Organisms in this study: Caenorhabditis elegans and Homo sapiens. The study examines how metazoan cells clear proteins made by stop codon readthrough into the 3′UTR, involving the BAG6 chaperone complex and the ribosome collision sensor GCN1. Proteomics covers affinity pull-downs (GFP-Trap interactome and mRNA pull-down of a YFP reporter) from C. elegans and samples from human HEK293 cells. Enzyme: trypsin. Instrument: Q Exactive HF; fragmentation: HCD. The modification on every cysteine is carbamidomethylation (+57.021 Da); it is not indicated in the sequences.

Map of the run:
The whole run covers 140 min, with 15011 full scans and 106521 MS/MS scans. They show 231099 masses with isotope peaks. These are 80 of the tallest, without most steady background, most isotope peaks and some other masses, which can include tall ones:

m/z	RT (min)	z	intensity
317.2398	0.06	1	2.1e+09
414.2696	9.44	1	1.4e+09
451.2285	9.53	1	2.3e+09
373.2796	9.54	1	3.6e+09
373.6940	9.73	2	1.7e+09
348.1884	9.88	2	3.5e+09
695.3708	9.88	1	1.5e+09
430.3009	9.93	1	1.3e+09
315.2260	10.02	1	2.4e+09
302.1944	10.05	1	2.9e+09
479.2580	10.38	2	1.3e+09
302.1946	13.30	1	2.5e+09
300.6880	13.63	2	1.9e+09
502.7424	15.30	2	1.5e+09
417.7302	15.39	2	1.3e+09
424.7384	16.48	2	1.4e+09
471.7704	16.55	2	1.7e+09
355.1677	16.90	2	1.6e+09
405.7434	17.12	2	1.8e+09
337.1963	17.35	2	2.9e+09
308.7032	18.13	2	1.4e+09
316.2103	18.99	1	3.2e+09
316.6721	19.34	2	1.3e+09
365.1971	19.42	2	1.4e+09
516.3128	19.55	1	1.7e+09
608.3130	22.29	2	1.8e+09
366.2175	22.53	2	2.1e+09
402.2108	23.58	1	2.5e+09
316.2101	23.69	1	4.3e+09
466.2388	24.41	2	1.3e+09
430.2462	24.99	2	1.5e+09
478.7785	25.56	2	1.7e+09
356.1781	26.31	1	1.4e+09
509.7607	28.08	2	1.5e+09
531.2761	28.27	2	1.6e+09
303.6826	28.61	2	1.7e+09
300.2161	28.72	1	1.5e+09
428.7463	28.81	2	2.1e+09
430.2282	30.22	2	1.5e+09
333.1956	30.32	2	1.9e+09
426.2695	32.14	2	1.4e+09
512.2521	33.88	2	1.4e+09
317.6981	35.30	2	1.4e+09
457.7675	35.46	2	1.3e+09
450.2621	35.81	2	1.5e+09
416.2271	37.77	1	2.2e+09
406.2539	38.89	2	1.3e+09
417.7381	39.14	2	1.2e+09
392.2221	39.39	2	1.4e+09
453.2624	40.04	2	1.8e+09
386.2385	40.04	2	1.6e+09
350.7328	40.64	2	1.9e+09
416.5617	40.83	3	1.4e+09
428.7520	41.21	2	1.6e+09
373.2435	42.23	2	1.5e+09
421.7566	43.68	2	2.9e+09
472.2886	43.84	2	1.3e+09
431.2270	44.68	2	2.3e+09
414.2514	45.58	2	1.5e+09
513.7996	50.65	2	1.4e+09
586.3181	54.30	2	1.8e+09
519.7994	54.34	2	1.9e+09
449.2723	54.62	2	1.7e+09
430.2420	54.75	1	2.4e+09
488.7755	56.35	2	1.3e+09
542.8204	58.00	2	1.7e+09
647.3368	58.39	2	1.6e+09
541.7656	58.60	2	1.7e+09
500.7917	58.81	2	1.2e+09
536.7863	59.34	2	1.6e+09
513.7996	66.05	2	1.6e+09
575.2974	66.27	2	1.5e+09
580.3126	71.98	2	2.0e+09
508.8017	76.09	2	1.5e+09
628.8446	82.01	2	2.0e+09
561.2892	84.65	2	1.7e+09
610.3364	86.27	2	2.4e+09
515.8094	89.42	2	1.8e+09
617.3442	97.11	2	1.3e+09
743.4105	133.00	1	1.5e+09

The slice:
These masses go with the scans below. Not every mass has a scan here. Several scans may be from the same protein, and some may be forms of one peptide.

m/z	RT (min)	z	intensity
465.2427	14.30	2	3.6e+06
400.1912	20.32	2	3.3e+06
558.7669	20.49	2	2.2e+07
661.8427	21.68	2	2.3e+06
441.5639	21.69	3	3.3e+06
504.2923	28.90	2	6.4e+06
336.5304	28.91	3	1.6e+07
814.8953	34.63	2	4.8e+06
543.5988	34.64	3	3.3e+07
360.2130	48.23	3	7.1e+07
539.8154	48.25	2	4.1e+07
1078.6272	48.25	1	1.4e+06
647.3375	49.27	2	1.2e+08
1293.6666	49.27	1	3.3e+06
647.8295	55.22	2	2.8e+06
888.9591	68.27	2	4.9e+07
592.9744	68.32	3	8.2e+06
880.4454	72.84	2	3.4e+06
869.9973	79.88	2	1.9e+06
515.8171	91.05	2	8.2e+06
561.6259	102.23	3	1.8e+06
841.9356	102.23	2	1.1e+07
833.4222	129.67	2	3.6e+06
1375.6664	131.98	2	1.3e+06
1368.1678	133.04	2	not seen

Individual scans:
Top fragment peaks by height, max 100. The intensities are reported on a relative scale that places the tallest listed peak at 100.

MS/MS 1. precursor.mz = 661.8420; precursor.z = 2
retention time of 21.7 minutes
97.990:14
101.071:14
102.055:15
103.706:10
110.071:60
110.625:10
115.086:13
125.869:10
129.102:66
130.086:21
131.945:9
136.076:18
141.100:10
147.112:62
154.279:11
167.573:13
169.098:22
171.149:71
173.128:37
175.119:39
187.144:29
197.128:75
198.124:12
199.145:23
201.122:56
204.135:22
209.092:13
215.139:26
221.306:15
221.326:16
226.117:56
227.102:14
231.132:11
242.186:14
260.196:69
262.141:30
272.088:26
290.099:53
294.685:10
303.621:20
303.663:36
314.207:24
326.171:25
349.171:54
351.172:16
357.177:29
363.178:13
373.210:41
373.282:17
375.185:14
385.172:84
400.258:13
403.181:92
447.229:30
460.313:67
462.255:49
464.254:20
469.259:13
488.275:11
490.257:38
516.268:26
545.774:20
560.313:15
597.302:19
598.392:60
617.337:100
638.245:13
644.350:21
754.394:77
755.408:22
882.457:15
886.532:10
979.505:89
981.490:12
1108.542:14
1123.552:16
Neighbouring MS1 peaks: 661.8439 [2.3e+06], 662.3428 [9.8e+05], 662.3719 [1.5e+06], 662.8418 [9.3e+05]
Sequence: LTEPQHGLGSQR (confident)
Source protein: Stromal interaction molecule 1 (STIM1, Q13586, Homo sapiens)
Explained peaks:
y1 175.119
y4 447.229
y5 560.313
y6 617.337
y7 754.394
y8 882.457
y9 979.505
y9(2+) 490.257
y10 1108.542
b2 215.139
y10-H2O(2+) 545.774
b2-H2O 197.128
b3-H2O 326.171
a2 187.144
internal PQH 363.178
imm Q 101.071
imm E 102.055
imm H 110.071

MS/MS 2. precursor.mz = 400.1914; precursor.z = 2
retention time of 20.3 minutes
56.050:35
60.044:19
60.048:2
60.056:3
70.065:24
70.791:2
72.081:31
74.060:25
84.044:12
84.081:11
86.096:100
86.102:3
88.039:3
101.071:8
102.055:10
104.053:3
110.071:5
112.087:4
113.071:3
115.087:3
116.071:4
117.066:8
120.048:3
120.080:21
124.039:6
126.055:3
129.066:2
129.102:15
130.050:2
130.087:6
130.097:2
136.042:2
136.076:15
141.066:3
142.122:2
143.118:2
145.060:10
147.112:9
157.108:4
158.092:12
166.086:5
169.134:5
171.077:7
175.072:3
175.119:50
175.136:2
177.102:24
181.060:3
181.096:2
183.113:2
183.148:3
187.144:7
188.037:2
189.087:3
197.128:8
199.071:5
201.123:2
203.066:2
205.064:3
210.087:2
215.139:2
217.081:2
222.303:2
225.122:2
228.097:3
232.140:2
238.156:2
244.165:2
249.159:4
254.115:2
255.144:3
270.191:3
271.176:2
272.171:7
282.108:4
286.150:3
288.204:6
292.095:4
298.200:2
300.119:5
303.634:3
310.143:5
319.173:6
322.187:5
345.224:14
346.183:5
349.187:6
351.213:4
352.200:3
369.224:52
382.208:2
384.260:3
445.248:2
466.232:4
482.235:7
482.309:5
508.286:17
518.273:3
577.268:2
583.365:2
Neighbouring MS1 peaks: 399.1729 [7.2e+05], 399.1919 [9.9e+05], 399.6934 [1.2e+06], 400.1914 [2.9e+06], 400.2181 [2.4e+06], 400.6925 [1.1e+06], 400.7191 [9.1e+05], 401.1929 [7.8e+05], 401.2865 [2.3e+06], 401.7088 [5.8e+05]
Sequence: SGM(ox)YGIR (confident)
Source protein: Protein CEBPZOS (CEBPZOS, A8MTT3, Homo sapiens)
Explained peaks:
y1 175.119
y2 288.204
y3 345.224
y4 508.286
b2 145.060
b3 292.095
y1-H2O 157.108
y1-NH3 158.092
y2-H2O 270.191
y2-NH3 271.176
b3-CH4SO 228.097
a1 60.044
a2 117.066
imm L/I 86.096
imm M 104.053
imm R-NH3 112.087
imm Y 136.076

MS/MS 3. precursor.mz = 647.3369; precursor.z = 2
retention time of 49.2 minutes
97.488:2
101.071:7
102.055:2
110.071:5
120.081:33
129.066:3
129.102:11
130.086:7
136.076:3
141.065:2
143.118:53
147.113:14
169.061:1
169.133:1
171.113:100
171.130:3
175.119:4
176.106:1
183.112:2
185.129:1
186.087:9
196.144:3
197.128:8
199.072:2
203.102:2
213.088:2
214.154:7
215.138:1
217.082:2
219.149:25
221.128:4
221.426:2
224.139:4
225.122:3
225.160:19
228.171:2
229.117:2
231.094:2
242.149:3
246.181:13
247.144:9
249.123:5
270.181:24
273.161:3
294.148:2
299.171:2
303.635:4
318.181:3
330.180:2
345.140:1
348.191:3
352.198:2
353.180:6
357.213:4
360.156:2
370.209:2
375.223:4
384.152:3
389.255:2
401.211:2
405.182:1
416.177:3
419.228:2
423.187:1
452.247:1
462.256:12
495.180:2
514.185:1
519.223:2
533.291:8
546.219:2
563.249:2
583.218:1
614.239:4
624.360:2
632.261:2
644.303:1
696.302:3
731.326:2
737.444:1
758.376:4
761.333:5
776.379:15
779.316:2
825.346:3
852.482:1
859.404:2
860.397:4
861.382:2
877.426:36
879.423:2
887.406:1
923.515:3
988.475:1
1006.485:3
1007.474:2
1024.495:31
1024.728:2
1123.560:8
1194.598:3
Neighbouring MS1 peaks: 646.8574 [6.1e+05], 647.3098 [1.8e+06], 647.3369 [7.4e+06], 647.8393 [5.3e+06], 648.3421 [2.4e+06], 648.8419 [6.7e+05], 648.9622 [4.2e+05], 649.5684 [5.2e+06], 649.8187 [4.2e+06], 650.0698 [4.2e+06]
Sequence: VAVFTENASEVK (confident)
Source protein: Large ribosomal subunit protein uL1m (MRPL1, Q9BYD6, Homo sapiens)
Explained peaks:
y1 147.113
y2 246.181
y3 375.223
y4 462.256
y5 533.291
y7 776.379
y8 877.426
y9 1024.495
y10 1123.560
y11 1194.598
b2 171.113
b3 270.181
y1-H2O 129.102
y1-NH3 130.086
y2-H2O 228.171
y3-H2O 357.213
y8-NH3 860.397
y9-H2O 1006.485
y9-NH3 1007.474
a2 143.118
internal NA 186.087
internal SE-H2O 199.072
internal SE 217.082
internal VF-CO 219.149
internal FT-CO 221.128
internal EV 229.117
internal VF 247.144
internal FT 249.123
internal AVF 318.181
internal VFT-H2O 330.180
internal TEN 345.140
internal VFT 348.191
internal TENA 416.177
internal AVFT 419.228
imm E 102.055
imm F 120.081

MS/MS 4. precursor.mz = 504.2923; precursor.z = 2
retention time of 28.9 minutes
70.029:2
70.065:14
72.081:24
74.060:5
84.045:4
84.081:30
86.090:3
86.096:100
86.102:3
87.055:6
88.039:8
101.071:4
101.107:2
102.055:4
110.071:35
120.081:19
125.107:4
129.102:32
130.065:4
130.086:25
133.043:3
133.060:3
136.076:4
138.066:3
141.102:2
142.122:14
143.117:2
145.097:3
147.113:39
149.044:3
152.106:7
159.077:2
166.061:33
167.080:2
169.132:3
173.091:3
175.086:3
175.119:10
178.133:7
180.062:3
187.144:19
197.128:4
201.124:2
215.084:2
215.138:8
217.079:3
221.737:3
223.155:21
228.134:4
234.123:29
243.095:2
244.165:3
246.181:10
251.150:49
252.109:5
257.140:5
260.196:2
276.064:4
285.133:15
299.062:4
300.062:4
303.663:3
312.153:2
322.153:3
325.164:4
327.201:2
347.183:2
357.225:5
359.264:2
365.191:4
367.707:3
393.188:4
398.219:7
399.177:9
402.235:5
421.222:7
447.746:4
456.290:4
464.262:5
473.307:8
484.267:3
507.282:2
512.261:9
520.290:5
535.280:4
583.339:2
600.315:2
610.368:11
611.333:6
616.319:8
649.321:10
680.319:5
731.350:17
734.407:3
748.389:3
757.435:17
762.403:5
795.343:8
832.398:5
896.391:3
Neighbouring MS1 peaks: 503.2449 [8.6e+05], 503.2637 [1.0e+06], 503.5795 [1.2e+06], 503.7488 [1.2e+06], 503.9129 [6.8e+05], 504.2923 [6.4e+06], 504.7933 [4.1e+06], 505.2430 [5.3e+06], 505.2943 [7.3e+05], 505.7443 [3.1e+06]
Sequence: LHFHNLVK (confident)
Source protein: Nucleolar protein 56 (NOP56, O00567, Homo sapiens)
Explained peaks:
y1 147.113
y2 246.181
y3 359.264
y4 473.307
y5 610.368
y6 757.435
y7(2+) 447.746
b2 251.150
b3 398.219
b4 535.280
b5 649.321
b5(2+) 325.164
b6 762.403
y1-H2O 129.102
y1-NH3 130.086
a2 223.155
a4 507.282
a6 734.407
internal NL 228.134
internal HN 252.109
internal HF-CO 257.140
internal HF 285.133
internal NLV 327.201
internal HNL 365.191
internal FHN 399.177
internal HNLV 464.262
internal FHNL 512.261
imm V 72.081
imm K-NH3 84.081
imm L/I 86.096
imm N 87.055
imm K 101.107
imm H 110.071
imm F 120.081
Apparently also in the isolation window: LTDCVVM(ox)R, 2+, precursor 505.24. Ions: y1 175.119, b2 215.138, y2 322.153, y3 421.222, y4 520.290, y5 680.319, y6 795.343, y7 896.391

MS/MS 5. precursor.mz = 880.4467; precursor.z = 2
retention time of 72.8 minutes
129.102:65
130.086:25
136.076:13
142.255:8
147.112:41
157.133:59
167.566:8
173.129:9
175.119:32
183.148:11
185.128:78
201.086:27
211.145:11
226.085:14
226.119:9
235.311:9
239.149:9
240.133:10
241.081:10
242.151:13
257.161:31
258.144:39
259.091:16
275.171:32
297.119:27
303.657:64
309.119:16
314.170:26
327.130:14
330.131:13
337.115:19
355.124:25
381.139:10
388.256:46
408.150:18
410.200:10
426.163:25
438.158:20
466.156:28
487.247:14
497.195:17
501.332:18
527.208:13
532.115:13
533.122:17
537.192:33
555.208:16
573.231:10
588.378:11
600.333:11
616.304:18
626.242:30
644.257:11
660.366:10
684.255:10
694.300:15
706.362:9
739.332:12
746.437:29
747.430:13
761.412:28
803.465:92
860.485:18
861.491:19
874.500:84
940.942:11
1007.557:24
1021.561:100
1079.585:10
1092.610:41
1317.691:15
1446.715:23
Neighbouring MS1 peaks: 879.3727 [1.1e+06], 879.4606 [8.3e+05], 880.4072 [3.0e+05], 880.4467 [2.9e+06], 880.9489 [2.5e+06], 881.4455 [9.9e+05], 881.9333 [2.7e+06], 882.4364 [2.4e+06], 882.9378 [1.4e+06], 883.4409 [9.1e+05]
Sequence: IAEEN(-nh3)GAAFAGGTSLIQK (likely)
Source protein: Large ribosomal subunit protein uL1m (MRPL1, Q9BYD6, Homo sapiens), if the peptide is right
Explained peaks:
y1 147.112
y2 275.171
y3 388.256
y4 501.332
y5 588.378
y7 746.437
y8 803.465
y9 874.500
y10 1021.561
y11 1092.610
y14 1317.691
y15 1446.715
b2 185.128
b3 314.170
b8 739.332
y1-H2O 129.102
y1-NH3 130.086
y2-H2O 257.161
y2-NH3 258.144
a2 157.133
internal AE 201.086
internal EE-H2O 241.081
internal IQ 242.151
internal EE 259.091
internal N(-nh3)GAA 297.119
internal AEE 330.131
internal EN(-nh3)GA 355.124

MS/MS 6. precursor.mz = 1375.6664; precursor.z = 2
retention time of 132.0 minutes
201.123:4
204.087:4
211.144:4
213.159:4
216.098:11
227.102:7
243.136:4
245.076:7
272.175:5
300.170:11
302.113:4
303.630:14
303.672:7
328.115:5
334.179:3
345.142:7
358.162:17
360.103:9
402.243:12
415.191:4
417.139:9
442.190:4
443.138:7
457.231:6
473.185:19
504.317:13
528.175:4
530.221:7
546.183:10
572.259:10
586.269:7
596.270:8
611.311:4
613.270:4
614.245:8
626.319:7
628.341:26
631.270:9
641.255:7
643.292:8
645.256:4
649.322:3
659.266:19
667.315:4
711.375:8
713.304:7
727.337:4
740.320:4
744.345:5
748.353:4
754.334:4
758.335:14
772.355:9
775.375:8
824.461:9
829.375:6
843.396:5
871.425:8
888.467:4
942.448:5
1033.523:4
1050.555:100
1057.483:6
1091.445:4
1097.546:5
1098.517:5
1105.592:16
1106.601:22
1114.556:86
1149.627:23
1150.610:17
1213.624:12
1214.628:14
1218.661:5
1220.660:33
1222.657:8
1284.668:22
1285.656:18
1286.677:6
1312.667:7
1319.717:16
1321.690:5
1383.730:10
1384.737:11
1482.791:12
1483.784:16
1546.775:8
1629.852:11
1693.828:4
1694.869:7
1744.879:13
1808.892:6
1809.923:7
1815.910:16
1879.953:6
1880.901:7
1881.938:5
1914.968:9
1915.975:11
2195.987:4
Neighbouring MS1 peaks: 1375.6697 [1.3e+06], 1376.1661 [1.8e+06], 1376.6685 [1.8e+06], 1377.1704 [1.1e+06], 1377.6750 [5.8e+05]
Sequence: IWDDEIVADFYVAVPEIM(ox)PELNR (confident)
Source protein: Large ribosomal subunit protein uL1m (MRPL1, Q9BYD6, Homo sapiens)
Explained peaks:
y3 402.243
y5 628.341
y6 775.375
y7 888.467
y9 1114.556
y10 1213.624
y11 1284.668
y12 1383.730
y13 1546.775
y15 1808.892
y16 1879.953
b2 300.170
b3 415.191
b4 530.221
b5 659.266
b6 772.355
b7 871.425
b8 942.448
b9 1057.483
y5-NH3 611.311
y6-CH4SO 711.375
y7-CH4SO 824.461
y9-CH4SO 1050.555
y9-NH3 1097.546
y10-CH4SO 1149.627
y11-CH4SO 1220.660
y13-CH4SO 1482.791
y14-CH4SO 1629.852
y15-CH4SO 1744.879
b5-H2O 641.255
b6-H2O 754.334
a2 272.175
a5 631.270
internal DEI 358.162
internal DDE 360.103
internal WDD 417.139
internal DEIV 457.231
internal DDEI 473.185
internal WDDE 546.183
y10 13C 1214.628
y12 13C 1384.737
y13-CH4SO 13C 1483.784
Apparently also in the isolation window: SQEPLPDDDEEFELPEFVEPFLK, 2+, precursor 1375.14. Ions: b2 216.098, b3 345.142, b4 442.190, y4 504.317, y9 1105.592

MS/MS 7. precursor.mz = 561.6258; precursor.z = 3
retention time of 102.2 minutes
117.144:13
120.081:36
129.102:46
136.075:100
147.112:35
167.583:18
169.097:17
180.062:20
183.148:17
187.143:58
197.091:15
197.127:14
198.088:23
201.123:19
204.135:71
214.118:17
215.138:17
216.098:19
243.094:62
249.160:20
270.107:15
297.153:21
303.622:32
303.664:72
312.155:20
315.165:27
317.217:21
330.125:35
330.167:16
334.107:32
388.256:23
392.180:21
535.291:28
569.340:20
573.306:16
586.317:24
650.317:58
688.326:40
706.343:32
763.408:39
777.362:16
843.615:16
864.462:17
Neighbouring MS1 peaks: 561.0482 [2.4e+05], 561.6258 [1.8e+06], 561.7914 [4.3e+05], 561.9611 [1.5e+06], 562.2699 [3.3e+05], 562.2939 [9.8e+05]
Sequence: QSVYLDLTLDM(ox)ALGK (confident)
Source protein: Large ribosomal subunit protein uL1m (MRPL1, Q9BYD6, Homo sapiens)
Explained peaks:
y1 147.112
y2 204.135
y3 317.217
y4 388.256
y5 535.291
y6 650.317
y7 763.408
y8 864.462
b2 216.098
b3 315.165
b6 706.343
y1-H2O 129.102
y6-CH4SO 586.317
b2-H2O 198.088
b3-H2O 297.153
b5-H2O 573.306
b6-H2O 688.326
internal LT-CO 187.143
internal LT-H2O 197.127
internal LT 215.138
internal DLT-H2O 312.155
internal DLT 330.167
internal DM(ox)A 334.107
internal YLD 392.180
imm Y 136.075

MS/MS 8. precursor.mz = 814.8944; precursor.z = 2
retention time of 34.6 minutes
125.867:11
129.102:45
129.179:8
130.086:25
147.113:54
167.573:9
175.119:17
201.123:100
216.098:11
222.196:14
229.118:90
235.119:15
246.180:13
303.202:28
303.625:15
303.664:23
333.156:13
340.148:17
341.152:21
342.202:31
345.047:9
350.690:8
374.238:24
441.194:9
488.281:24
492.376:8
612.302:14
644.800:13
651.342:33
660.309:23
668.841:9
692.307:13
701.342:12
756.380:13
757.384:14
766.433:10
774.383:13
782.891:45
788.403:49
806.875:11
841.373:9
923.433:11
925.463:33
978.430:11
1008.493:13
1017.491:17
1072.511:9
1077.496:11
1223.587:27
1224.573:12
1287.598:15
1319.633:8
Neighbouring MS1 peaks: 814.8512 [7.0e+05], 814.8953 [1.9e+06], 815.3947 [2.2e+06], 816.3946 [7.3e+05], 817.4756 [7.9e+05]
Sequence: DLLSQM(ox)HHYNAGVK (confident)
Source protein: Testis-expressed protein 10 (TEX10, Q9NXF1, Homo sapiens)
Explained peaks:
y1 147.113
y2 246.180
y3 303.202
y4 374.238
y5 488.281
y6 651.342
y7 788.403
y8 925.463
y11 1287.598
y13(2+) 757.384
b2 229.118
b3 342.202
b12(2+) 692.307
y1-H2O 129.102
y1-NH3 130.086
y9-CH4SO 1008.493
y11-CH4SO 1223.587
a2 201.123
precursor-CH4SO(2+) 782.891
internal SQ 216.098

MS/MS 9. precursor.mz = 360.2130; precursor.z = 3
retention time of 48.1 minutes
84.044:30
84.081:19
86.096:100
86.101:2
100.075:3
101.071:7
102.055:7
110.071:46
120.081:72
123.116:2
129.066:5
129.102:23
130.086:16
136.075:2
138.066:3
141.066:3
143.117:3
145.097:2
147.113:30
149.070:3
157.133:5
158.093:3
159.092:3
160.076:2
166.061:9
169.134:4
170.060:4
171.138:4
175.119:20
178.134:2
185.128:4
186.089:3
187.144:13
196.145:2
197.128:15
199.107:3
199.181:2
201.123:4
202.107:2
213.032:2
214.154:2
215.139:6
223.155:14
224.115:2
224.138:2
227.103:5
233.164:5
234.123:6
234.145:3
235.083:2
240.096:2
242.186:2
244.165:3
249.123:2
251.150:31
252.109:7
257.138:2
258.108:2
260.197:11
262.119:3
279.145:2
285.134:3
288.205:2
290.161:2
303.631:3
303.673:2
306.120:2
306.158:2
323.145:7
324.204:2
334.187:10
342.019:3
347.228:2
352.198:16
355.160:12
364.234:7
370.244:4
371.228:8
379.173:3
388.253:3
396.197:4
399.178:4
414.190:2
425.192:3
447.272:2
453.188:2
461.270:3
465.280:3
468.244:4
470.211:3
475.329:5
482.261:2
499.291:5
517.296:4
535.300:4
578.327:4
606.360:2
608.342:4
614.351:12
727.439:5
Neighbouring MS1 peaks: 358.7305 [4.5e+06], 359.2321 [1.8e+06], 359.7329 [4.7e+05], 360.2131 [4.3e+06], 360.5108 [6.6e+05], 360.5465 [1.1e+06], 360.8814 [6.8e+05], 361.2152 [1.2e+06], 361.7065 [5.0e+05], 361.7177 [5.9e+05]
Sequence: TIHLPEQLK (confident)
Source protein: Testis-expressed protein 10 (TEX10, Q9NXF1, Homo sapiens)
Explained peaks:
y1 147.113
y2 260.197
y3 388.253
y4 517.296
y5 614.351
y6 727.439
b2 215.139
b3 352.198
b4 465.280
y1-H2O 129.102
y1-NH3 130.086
y2-H2O 242.186
y3-H2O 370.244
y3-NH3 371.228
y4-H2O 499.291
b2-H2O 197.128
b3-H2O 334.187
b4-H2O 447.272
b4-H2O(2+) 224.138
a2 187.144
a3 324.204
internal PE-CO 199.107
internal IH-CO 223.155
internal PE 227.103
internal EQ-H2O 240.096
internal IH 251.150
internal EQ 258.108
internal PEQ 355.160
internal IHL 364.234
internal LPEQ 468.244
imm E-H2O 84.044
imm K-NH3 84.081
imm L/I 86.096
imm Q 101.071
imm E 102.055
imm H 110.071

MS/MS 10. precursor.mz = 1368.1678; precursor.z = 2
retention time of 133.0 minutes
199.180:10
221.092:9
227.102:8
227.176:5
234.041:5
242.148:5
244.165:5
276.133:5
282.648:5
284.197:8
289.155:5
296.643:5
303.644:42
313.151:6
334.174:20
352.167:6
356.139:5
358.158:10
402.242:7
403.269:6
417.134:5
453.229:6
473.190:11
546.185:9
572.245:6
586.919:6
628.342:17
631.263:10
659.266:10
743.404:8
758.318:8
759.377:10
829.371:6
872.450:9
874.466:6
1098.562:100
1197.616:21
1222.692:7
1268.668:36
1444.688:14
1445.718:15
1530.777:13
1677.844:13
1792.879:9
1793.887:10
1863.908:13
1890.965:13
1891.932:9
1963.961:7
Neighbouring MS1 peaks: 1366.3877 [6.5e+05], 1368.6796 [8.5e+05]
Sequence: IWDDEIVADFYVAVPEIMPELNR isolated at M+1 (confident)
Source protein: Large ribosomal subunit protein uL1m (MRPL1, Q9BYD6, Homo sapiens)
Explained peaks:
y2 289.155
y3 402.242
y5 628.342
y6 759.377
y7 872.450
y9 1098.562
y10 1197.616
y11 1268.668
y13 1530.777
y14 1677.844
y15 1792.879
y16 1863.908
b5 659.266
a5 631.263
internal PE 227.102
internal IVA 284.197
internal YVA 334.174
internal DEI 358.158
internal WDD 417.134
y15 13C 1793.887

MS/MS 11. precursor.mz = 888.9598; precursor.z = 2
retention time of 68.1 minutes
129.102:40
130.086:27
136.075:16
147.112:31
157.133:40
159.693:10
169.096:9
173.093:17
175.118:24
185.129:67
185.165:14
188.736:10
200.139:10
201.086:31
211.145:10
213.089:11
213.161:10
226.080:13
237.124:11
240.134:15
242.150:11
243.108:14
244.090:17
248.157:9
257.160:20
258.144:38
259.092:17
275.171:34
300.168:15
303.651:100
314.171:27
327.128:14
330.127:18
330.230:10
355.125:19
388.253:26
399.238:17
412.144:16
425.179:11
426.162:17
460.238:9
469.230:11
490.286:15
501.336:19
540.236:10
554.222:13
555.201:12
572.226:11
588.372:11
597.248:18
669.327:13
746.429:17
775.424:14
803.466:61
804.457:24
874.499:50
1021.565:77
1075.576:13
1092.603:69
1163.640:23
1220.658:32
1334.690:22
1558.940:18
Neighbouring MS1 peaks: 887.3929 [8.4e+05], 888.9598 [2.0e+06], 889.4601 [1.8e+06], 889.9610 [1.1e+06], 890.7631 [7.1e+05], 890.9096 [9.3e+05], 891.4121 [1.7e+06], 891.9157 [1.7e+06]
Sequence: IAEENGAAFAGGTSLIQK (confident)
Source protein: Large ribosomal subunit protein uL1m (MRPL1, Q9BYD6, Homo sapiens)
Explained peaks:
y1 147.112
y2 275.171
y3 388.253
y4 501.336
y5 588.372
y8 803.466
y9 874.499
y10 1021.565
y11 1092.603
y12 1163.640
y13 1220.658
y14 1334.690
b2 185.129
b3 314.171
y1-H2O 129.102
y1-NH3 130.086
y2-H2O 257.160
y2-NH3 258.144
y11-NH3 1075.576
b5-NH3 540.236
b6-NH3 597.248
a2 157.133
internal AE-CO 173.093
internal AE 201.086
internal EN-H2O 226.080
internal IQ 242.150
internal NGA 243.108
internal EN 244.090
internal EE 259.092
internal AEE 330.127

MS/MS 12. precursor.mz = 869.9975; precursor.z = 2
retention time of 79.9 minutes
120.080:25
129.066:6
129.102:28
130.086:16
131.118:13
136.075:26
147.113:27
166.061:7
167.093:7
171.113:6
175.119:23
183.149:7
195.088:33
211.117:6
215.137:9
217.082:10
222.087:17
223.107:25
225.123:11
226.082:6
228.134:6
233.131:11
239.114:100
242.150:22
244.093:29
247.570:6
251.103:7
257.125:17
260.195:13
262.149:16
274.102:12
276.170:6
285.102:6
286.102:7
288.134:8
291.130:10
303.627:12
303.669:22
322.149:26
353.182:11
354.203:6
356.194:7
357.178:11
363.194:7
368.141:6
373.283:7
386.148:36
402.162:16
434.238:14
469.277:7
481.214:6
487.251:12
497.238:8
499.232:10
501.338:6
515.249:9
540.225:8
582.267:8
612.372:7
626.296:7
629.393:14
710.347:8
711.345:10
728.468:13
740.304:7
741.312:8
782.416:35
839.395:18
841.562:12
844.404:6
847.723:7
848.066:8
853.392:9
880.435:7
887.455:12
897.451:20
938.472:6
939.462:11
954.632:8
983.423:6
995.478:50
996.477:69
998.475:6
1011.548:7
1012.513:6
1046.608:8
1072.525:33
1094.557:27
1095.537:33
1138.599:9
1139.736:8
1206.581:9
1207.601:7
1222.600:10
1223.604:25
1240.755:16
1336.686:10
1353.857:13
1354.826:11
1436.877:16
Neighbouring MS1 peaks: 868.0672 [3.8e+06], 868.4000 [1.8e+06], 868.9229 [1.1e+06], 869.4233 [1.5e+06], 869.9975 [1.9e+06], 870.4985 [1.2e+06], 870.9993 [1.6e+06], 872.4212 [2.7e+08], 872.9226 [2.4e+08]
Sequence: THM(ox)LTNAILVQQIIK (confident)
Source protein: Testis-expressed protein 10 (TEX10, Q9NXF1, Homo sapiens)
Explained peaks:
y1 147.113
y2 260.195
y3 373.283
y4 501.338
y5 629.393
y6 728.468
y7 841.562
y8 954.632
y10 1139.736
y11 1240.755
y12 1353.857
b2 239.114
b3 386.148
b4 499.232
b9 1011.548
y1-H2O 129.102
y1-NH3 130.086
y5-NH3 612.372
y13-CH4SO 1436.877
b3-CH4SO 322.149
b3-H2O 368.141
b4-H2O 481.214
b5-H2O 582.267
b8-H2O 880.435
a2 211.117
internal VQQ 356.194
internal LVQQ 469.277
Apparently also in the isolation window: ASDQLQVGVEFEASTR, 2+, precursor 868.93. Ions: y1 175.119, b3 274.102, b4 402.162, y4 434.238, b5 515.249, y6 710.347, y9 995.478, y11 1222.600

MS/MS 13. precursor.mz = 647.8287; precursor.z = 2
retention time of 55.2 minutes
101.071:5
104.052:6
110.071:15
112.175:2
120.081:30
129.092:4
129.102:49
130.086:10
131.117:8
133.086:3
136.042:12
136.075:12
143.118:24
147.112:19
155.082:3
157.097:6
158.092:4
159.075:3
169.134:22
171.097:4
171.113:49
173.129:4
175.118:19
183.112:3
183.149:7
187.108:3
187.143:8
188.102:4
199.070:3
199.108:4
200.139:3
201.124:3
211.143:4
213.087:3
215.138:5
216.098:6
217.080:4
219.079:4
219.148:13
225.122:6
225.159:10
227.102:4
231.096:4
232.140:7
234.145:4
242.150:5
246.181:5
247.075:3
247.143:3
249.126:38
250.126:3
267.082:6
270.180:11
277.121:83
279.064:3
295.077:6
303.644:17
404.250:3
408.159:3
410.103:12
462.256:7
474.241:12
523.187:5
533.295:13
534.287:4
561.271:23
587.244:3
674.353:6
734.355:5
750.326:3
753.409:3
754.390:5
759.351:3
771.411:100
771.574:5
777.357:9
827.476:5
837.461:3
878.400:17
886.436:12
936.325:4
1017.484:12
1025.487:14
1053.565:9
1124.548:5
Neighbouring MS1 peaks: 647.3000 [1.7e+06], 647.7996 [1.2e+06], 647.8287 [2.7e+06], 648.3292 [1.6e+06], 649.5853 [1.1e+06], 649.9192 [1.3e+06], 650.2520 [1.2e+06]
Relative to scan 3, this peptide measures about 0.98 Da heavier. Recurring here: scan 3's b2, b3, y1, y2, y4 and y5. Shifted by that mass: scan 3's y7 to 777.357, y8 to 878.400, y9 to 1025.487, y10 to 1124.548.
Sequence: VAVFTEN(deam)ASEVK (confident)
Source protein: Large ribosomal subunit protein uL1m (MRPL1, Q9BYD6, Homo sapiens)
Explained peaks:
y1 147.112
y2 246.181
y4 462.256
y5 533.295
y7 777.357
y8 878.400
y9 1025.487
y10 1124.548
b2 171.113
b3 270.180
y1-H2O 129.102
y1-NH3 130.086
y7-H2O 759.351
a2 143.118
imm F 120.081

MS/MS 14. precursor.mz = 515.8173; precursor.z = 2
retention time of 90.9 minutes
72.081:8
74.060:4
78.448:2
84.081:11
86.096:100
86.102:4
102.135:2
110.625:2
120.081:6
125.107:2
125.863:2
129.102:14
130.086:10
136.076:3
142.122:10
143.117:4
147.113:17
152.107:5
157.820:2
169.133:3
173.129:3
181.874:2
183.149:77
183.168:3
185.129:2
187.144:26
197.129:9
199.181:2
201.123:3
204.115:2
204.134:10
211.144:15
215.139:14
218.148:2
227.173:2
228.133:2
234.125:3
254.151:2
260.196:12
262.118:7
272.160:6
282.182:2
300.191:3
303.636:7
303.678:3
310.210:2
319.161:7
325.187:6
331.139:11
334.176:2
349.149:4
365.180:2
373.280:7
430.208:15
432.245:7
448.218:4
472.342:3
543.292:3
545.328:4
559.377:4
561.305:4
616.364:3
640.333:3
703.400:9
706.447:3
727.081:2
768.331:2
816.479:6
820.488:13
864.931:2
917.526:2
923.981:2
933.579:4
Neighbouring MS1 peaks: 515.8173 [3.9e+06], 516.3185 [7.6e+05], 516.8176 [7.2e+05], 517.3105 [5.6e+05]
Sequence: PINFSVILK (confident)
Source protein: Nucleolar complex protein 2 homolog (NOC2L, Q9Y3T9, Homo sapiens)
Explained peaks:
y1 147.113
y2 260.196
y3 373.280
y4 472.342
y5 559.377
y6 706.447
y7 820.488
y8 933.579
b2 211.144
b3 325.187
y1-H2O 129.102
y1-NH3 130.086
b6-H2O 640.333
a2 183.149
internal IL-CO 199.181
internal IL 227.173
internal IN 228.133
internal NF-CO 234.125
internal NF 262.118
internal SVI-H2O 282.182
internal SVI 300.191
internal NFS-H2O 331.139
internal FSV 334.176
internal NFS 349.149
internal NFSV 448.218
imm V 72.081
imm K-NH3 84.081
imm L/I 86.096
imm F 120.081

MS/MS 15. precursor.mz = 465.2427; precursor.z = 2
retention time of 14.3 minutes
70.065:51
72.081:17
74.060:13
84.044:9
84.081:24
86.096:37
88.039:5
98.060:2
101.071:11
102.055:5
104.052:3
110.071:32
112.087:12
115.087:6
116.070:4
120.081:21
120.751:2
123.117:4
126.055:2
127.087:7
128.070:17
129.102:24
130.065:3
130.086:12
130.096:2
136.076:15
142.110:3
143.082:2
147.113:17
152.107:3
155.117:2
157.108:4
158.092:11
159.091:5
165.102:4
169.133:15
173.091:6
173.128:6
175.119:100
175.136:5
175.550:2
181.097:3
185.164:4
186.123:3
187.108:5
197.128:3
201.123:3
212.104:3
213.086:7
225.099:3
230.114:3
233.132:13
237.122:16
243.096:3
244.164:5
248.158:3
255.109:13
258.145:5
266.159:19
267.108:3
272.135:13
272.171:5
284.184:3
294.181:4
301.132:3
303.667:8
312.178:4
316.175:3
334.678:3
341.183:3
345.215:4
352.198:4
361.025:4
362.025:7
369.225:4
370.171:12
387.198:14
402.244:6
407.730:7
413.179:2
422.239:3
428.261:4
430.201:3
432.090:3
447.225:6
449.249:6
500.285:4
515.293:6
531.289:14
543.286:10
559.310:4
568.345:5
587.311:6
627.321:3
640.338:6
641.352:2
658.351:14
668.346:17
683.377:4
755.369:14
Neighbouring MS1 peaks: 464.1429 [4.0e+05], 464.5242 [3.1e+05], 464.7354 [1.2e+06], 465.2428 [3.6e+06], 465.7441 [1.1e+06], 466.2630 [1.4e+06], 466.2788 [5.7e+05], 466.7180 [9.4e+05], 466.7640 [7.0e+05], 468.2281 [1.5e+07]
Sequence: DRGTLPDR (confident)
Source protein: Nuclear envelope pore membrane protein POM 121C (POM121C, A8CG34, Homo sapiens)
Explained peaks:
y1 175.119
y3 387.198
y4 500.285
y6 658.351
y7(2+) 407.730
b2 272.135
b4 430.201
b5 543.286
b6 640.338
b7 755.369
y1-H2O 157.108
y1-NH3 158.092
y3-NH3 370.171
b2-NH3 255.109
b4-NH3 413.179
a1 88.039
a5 515.293
internal RGTL 428.261
imm P 70.065
imm T 74.060
imm L/I 86.096
imm R-NH3 112.087

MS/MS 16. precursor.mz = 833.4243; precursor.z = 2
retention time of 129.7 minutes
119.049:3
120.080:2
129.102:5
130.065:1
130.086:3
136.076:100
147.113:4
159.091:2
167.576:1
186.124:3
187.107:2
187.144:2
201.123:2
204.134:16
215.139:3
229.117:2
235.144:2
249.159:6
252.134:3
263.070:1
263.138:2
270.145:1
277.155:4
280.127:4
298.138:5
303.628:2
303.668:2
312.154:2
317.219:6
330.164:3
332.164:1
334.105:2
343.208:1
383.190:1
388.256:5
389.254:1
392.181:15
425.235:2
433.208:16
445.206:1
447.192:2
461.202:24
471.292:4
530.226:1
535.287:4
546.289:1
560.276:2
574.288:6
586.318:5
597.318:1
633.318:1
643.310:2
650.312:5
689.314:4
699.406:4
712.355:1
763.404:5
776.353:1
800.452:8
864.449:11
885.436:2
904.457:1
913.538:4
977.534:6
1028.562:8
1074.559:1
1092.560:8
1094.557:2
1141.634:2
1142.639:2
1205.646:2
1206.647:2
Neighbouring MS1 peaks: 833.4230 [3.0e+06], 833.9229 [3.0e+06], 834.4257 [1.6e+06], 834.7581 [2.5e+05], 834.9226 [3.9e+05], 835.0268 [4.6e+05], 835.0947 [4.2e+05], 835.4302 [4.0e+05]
Compared with scan 7, this peptide measures about 17.02 Da lighter. Recurring here: scan 7's y1, y2, y3, y4, y5, y6, y7 and y8. Shifted by that mass: that scan's b3 to 298.138, b6 to 689.314.
Sequence: (pyro)-QSVYLDLTLDM(ox)ALGK (confident)
Source protein: Large ribosomal subunit protein uL1m (MRPL1, Q9BYD6, Homo sapiens)
Explained peaks:
y1 147.113
y2 204.134
y3 317.219
y4 388.256
y5 535.287
y6 650.312
y7 763.404
y8 864.449
y9 977.534
y10 1092.560
y11 1205.646
b3 298.138
b4 461.202
b5 574.288
b6 689.314
y1-H2O 129.102
y1-NH3 130.086
y2-H2O 186.124
y2-NH3 187.107
y5-CH4SO 471.292
y6-CH4SO 586.318
y7-CH4SO 699.406
y8-CH4SO 800.452
y9-CH4SO 913.538
y10-CH4SO 1028.562
y10-H2O 1074.559
b3-H2O 280.127
b8-H2O 885.436
a3 270.145
a4 433.208
a5 546.289
internal LT-CO 187.144
internal LD-CO 201.123
internal LT 215.139
internal LD 229.117
internal VY-CO 235.144
internal YL-CO 249.159
internal DM(ox) 263.070
internal VY 263.138
internal YL 277.155
internal DLT-H2O 312.154
internal DLT 330.164
internal M(ox)AL 332.164
internal DM(ox)A 334.105
internal YLD 392.181
internal LDM(ox)A 447.192
imm Y 136.076
y11 13C 1206.647

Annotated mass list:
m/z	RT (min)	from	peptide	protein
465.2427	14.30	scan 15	DRGTLPDR	POM121C
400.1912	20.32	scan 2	SGM(ox)YGIR	CEBPZOS
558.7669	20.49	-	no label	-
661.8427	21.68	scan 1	LTEPQHGLGSQR	STIM1
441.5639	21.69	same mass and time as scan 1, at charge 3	LTEPQHGLGSQR	STIM1
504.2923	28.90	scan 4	LHFHNLVK	NOP56
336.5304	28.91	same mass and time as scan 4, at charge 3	LHFHNLVK	NOP56
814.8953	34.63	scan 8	DLLSQM(ox)HHYNAGVK	TEX10
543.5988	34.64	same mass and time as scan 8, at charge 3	DLLSQM(ox)HHYNAGVK	TEX10
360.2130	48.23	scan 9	TIHLPEQLK	TEX10
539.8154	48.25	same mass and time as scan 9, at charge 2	TIHLPEQLK	TEX10
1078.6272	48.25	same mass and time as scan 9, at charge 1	TIHLPEQLK	TEX10
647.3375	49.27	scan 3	VAVFTENASEVK	MRPL1
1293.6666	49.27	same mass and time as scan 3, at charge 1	VAVFTENASEVK	MRPL1
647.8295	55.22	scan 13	VAVFTEN(deam)ASEVK	MRPL1
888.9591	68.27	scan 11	IAEENGAAFAGGTSLIQK	MRPL1
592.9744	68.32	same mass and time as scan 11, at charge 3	IAEENGAAFAGGTSLIQK	MRPL1
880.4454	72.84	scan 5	IAEEN(-nh3)GAAFAGGTSLIQK (uncertain)	MRPL1, if the peptide is right
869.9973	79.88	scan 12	THM(ox)LTNAILVQQIIK	TEX10
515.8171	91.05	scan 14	PINFSVILK	NOC2L
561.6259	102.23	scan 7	QSVYLDLTLDM(ox)ALGK	MRPL1
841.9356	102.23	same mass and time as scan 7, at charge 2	QSVYLDLTLDM(ox)ALGK	MRPL1
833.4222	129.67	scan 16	(pyro)-QSVYLDLTLDM(ox)ALGK	MRPL1
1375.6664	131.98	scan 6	IWDDEIVADFYVAVPEIM(ox)PELNR	MRPL1
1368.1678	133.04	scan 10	IWDDEIVADFYVAVPEIMPELNR isolated at M+1	MRPL1

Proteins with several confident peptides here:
- Scans 3, 6, 7, 10, 11, 13 and 16: 4 peptides of Large ribosomal subunit protein uL1m (MRPL1, Q9BYD6, Homo sapiens). These scans cover residues 119-133 and 157-209 of its 325 residues. Scan 5 may belong here too.
- Scans 8, 9 and 12: 3 peptides of Testis-expressed protein 10 (TEX10, Q9NXF1, Homo sapiens). These scans cover residues 37-45, 61-74 and 875-889 of its 929 residues.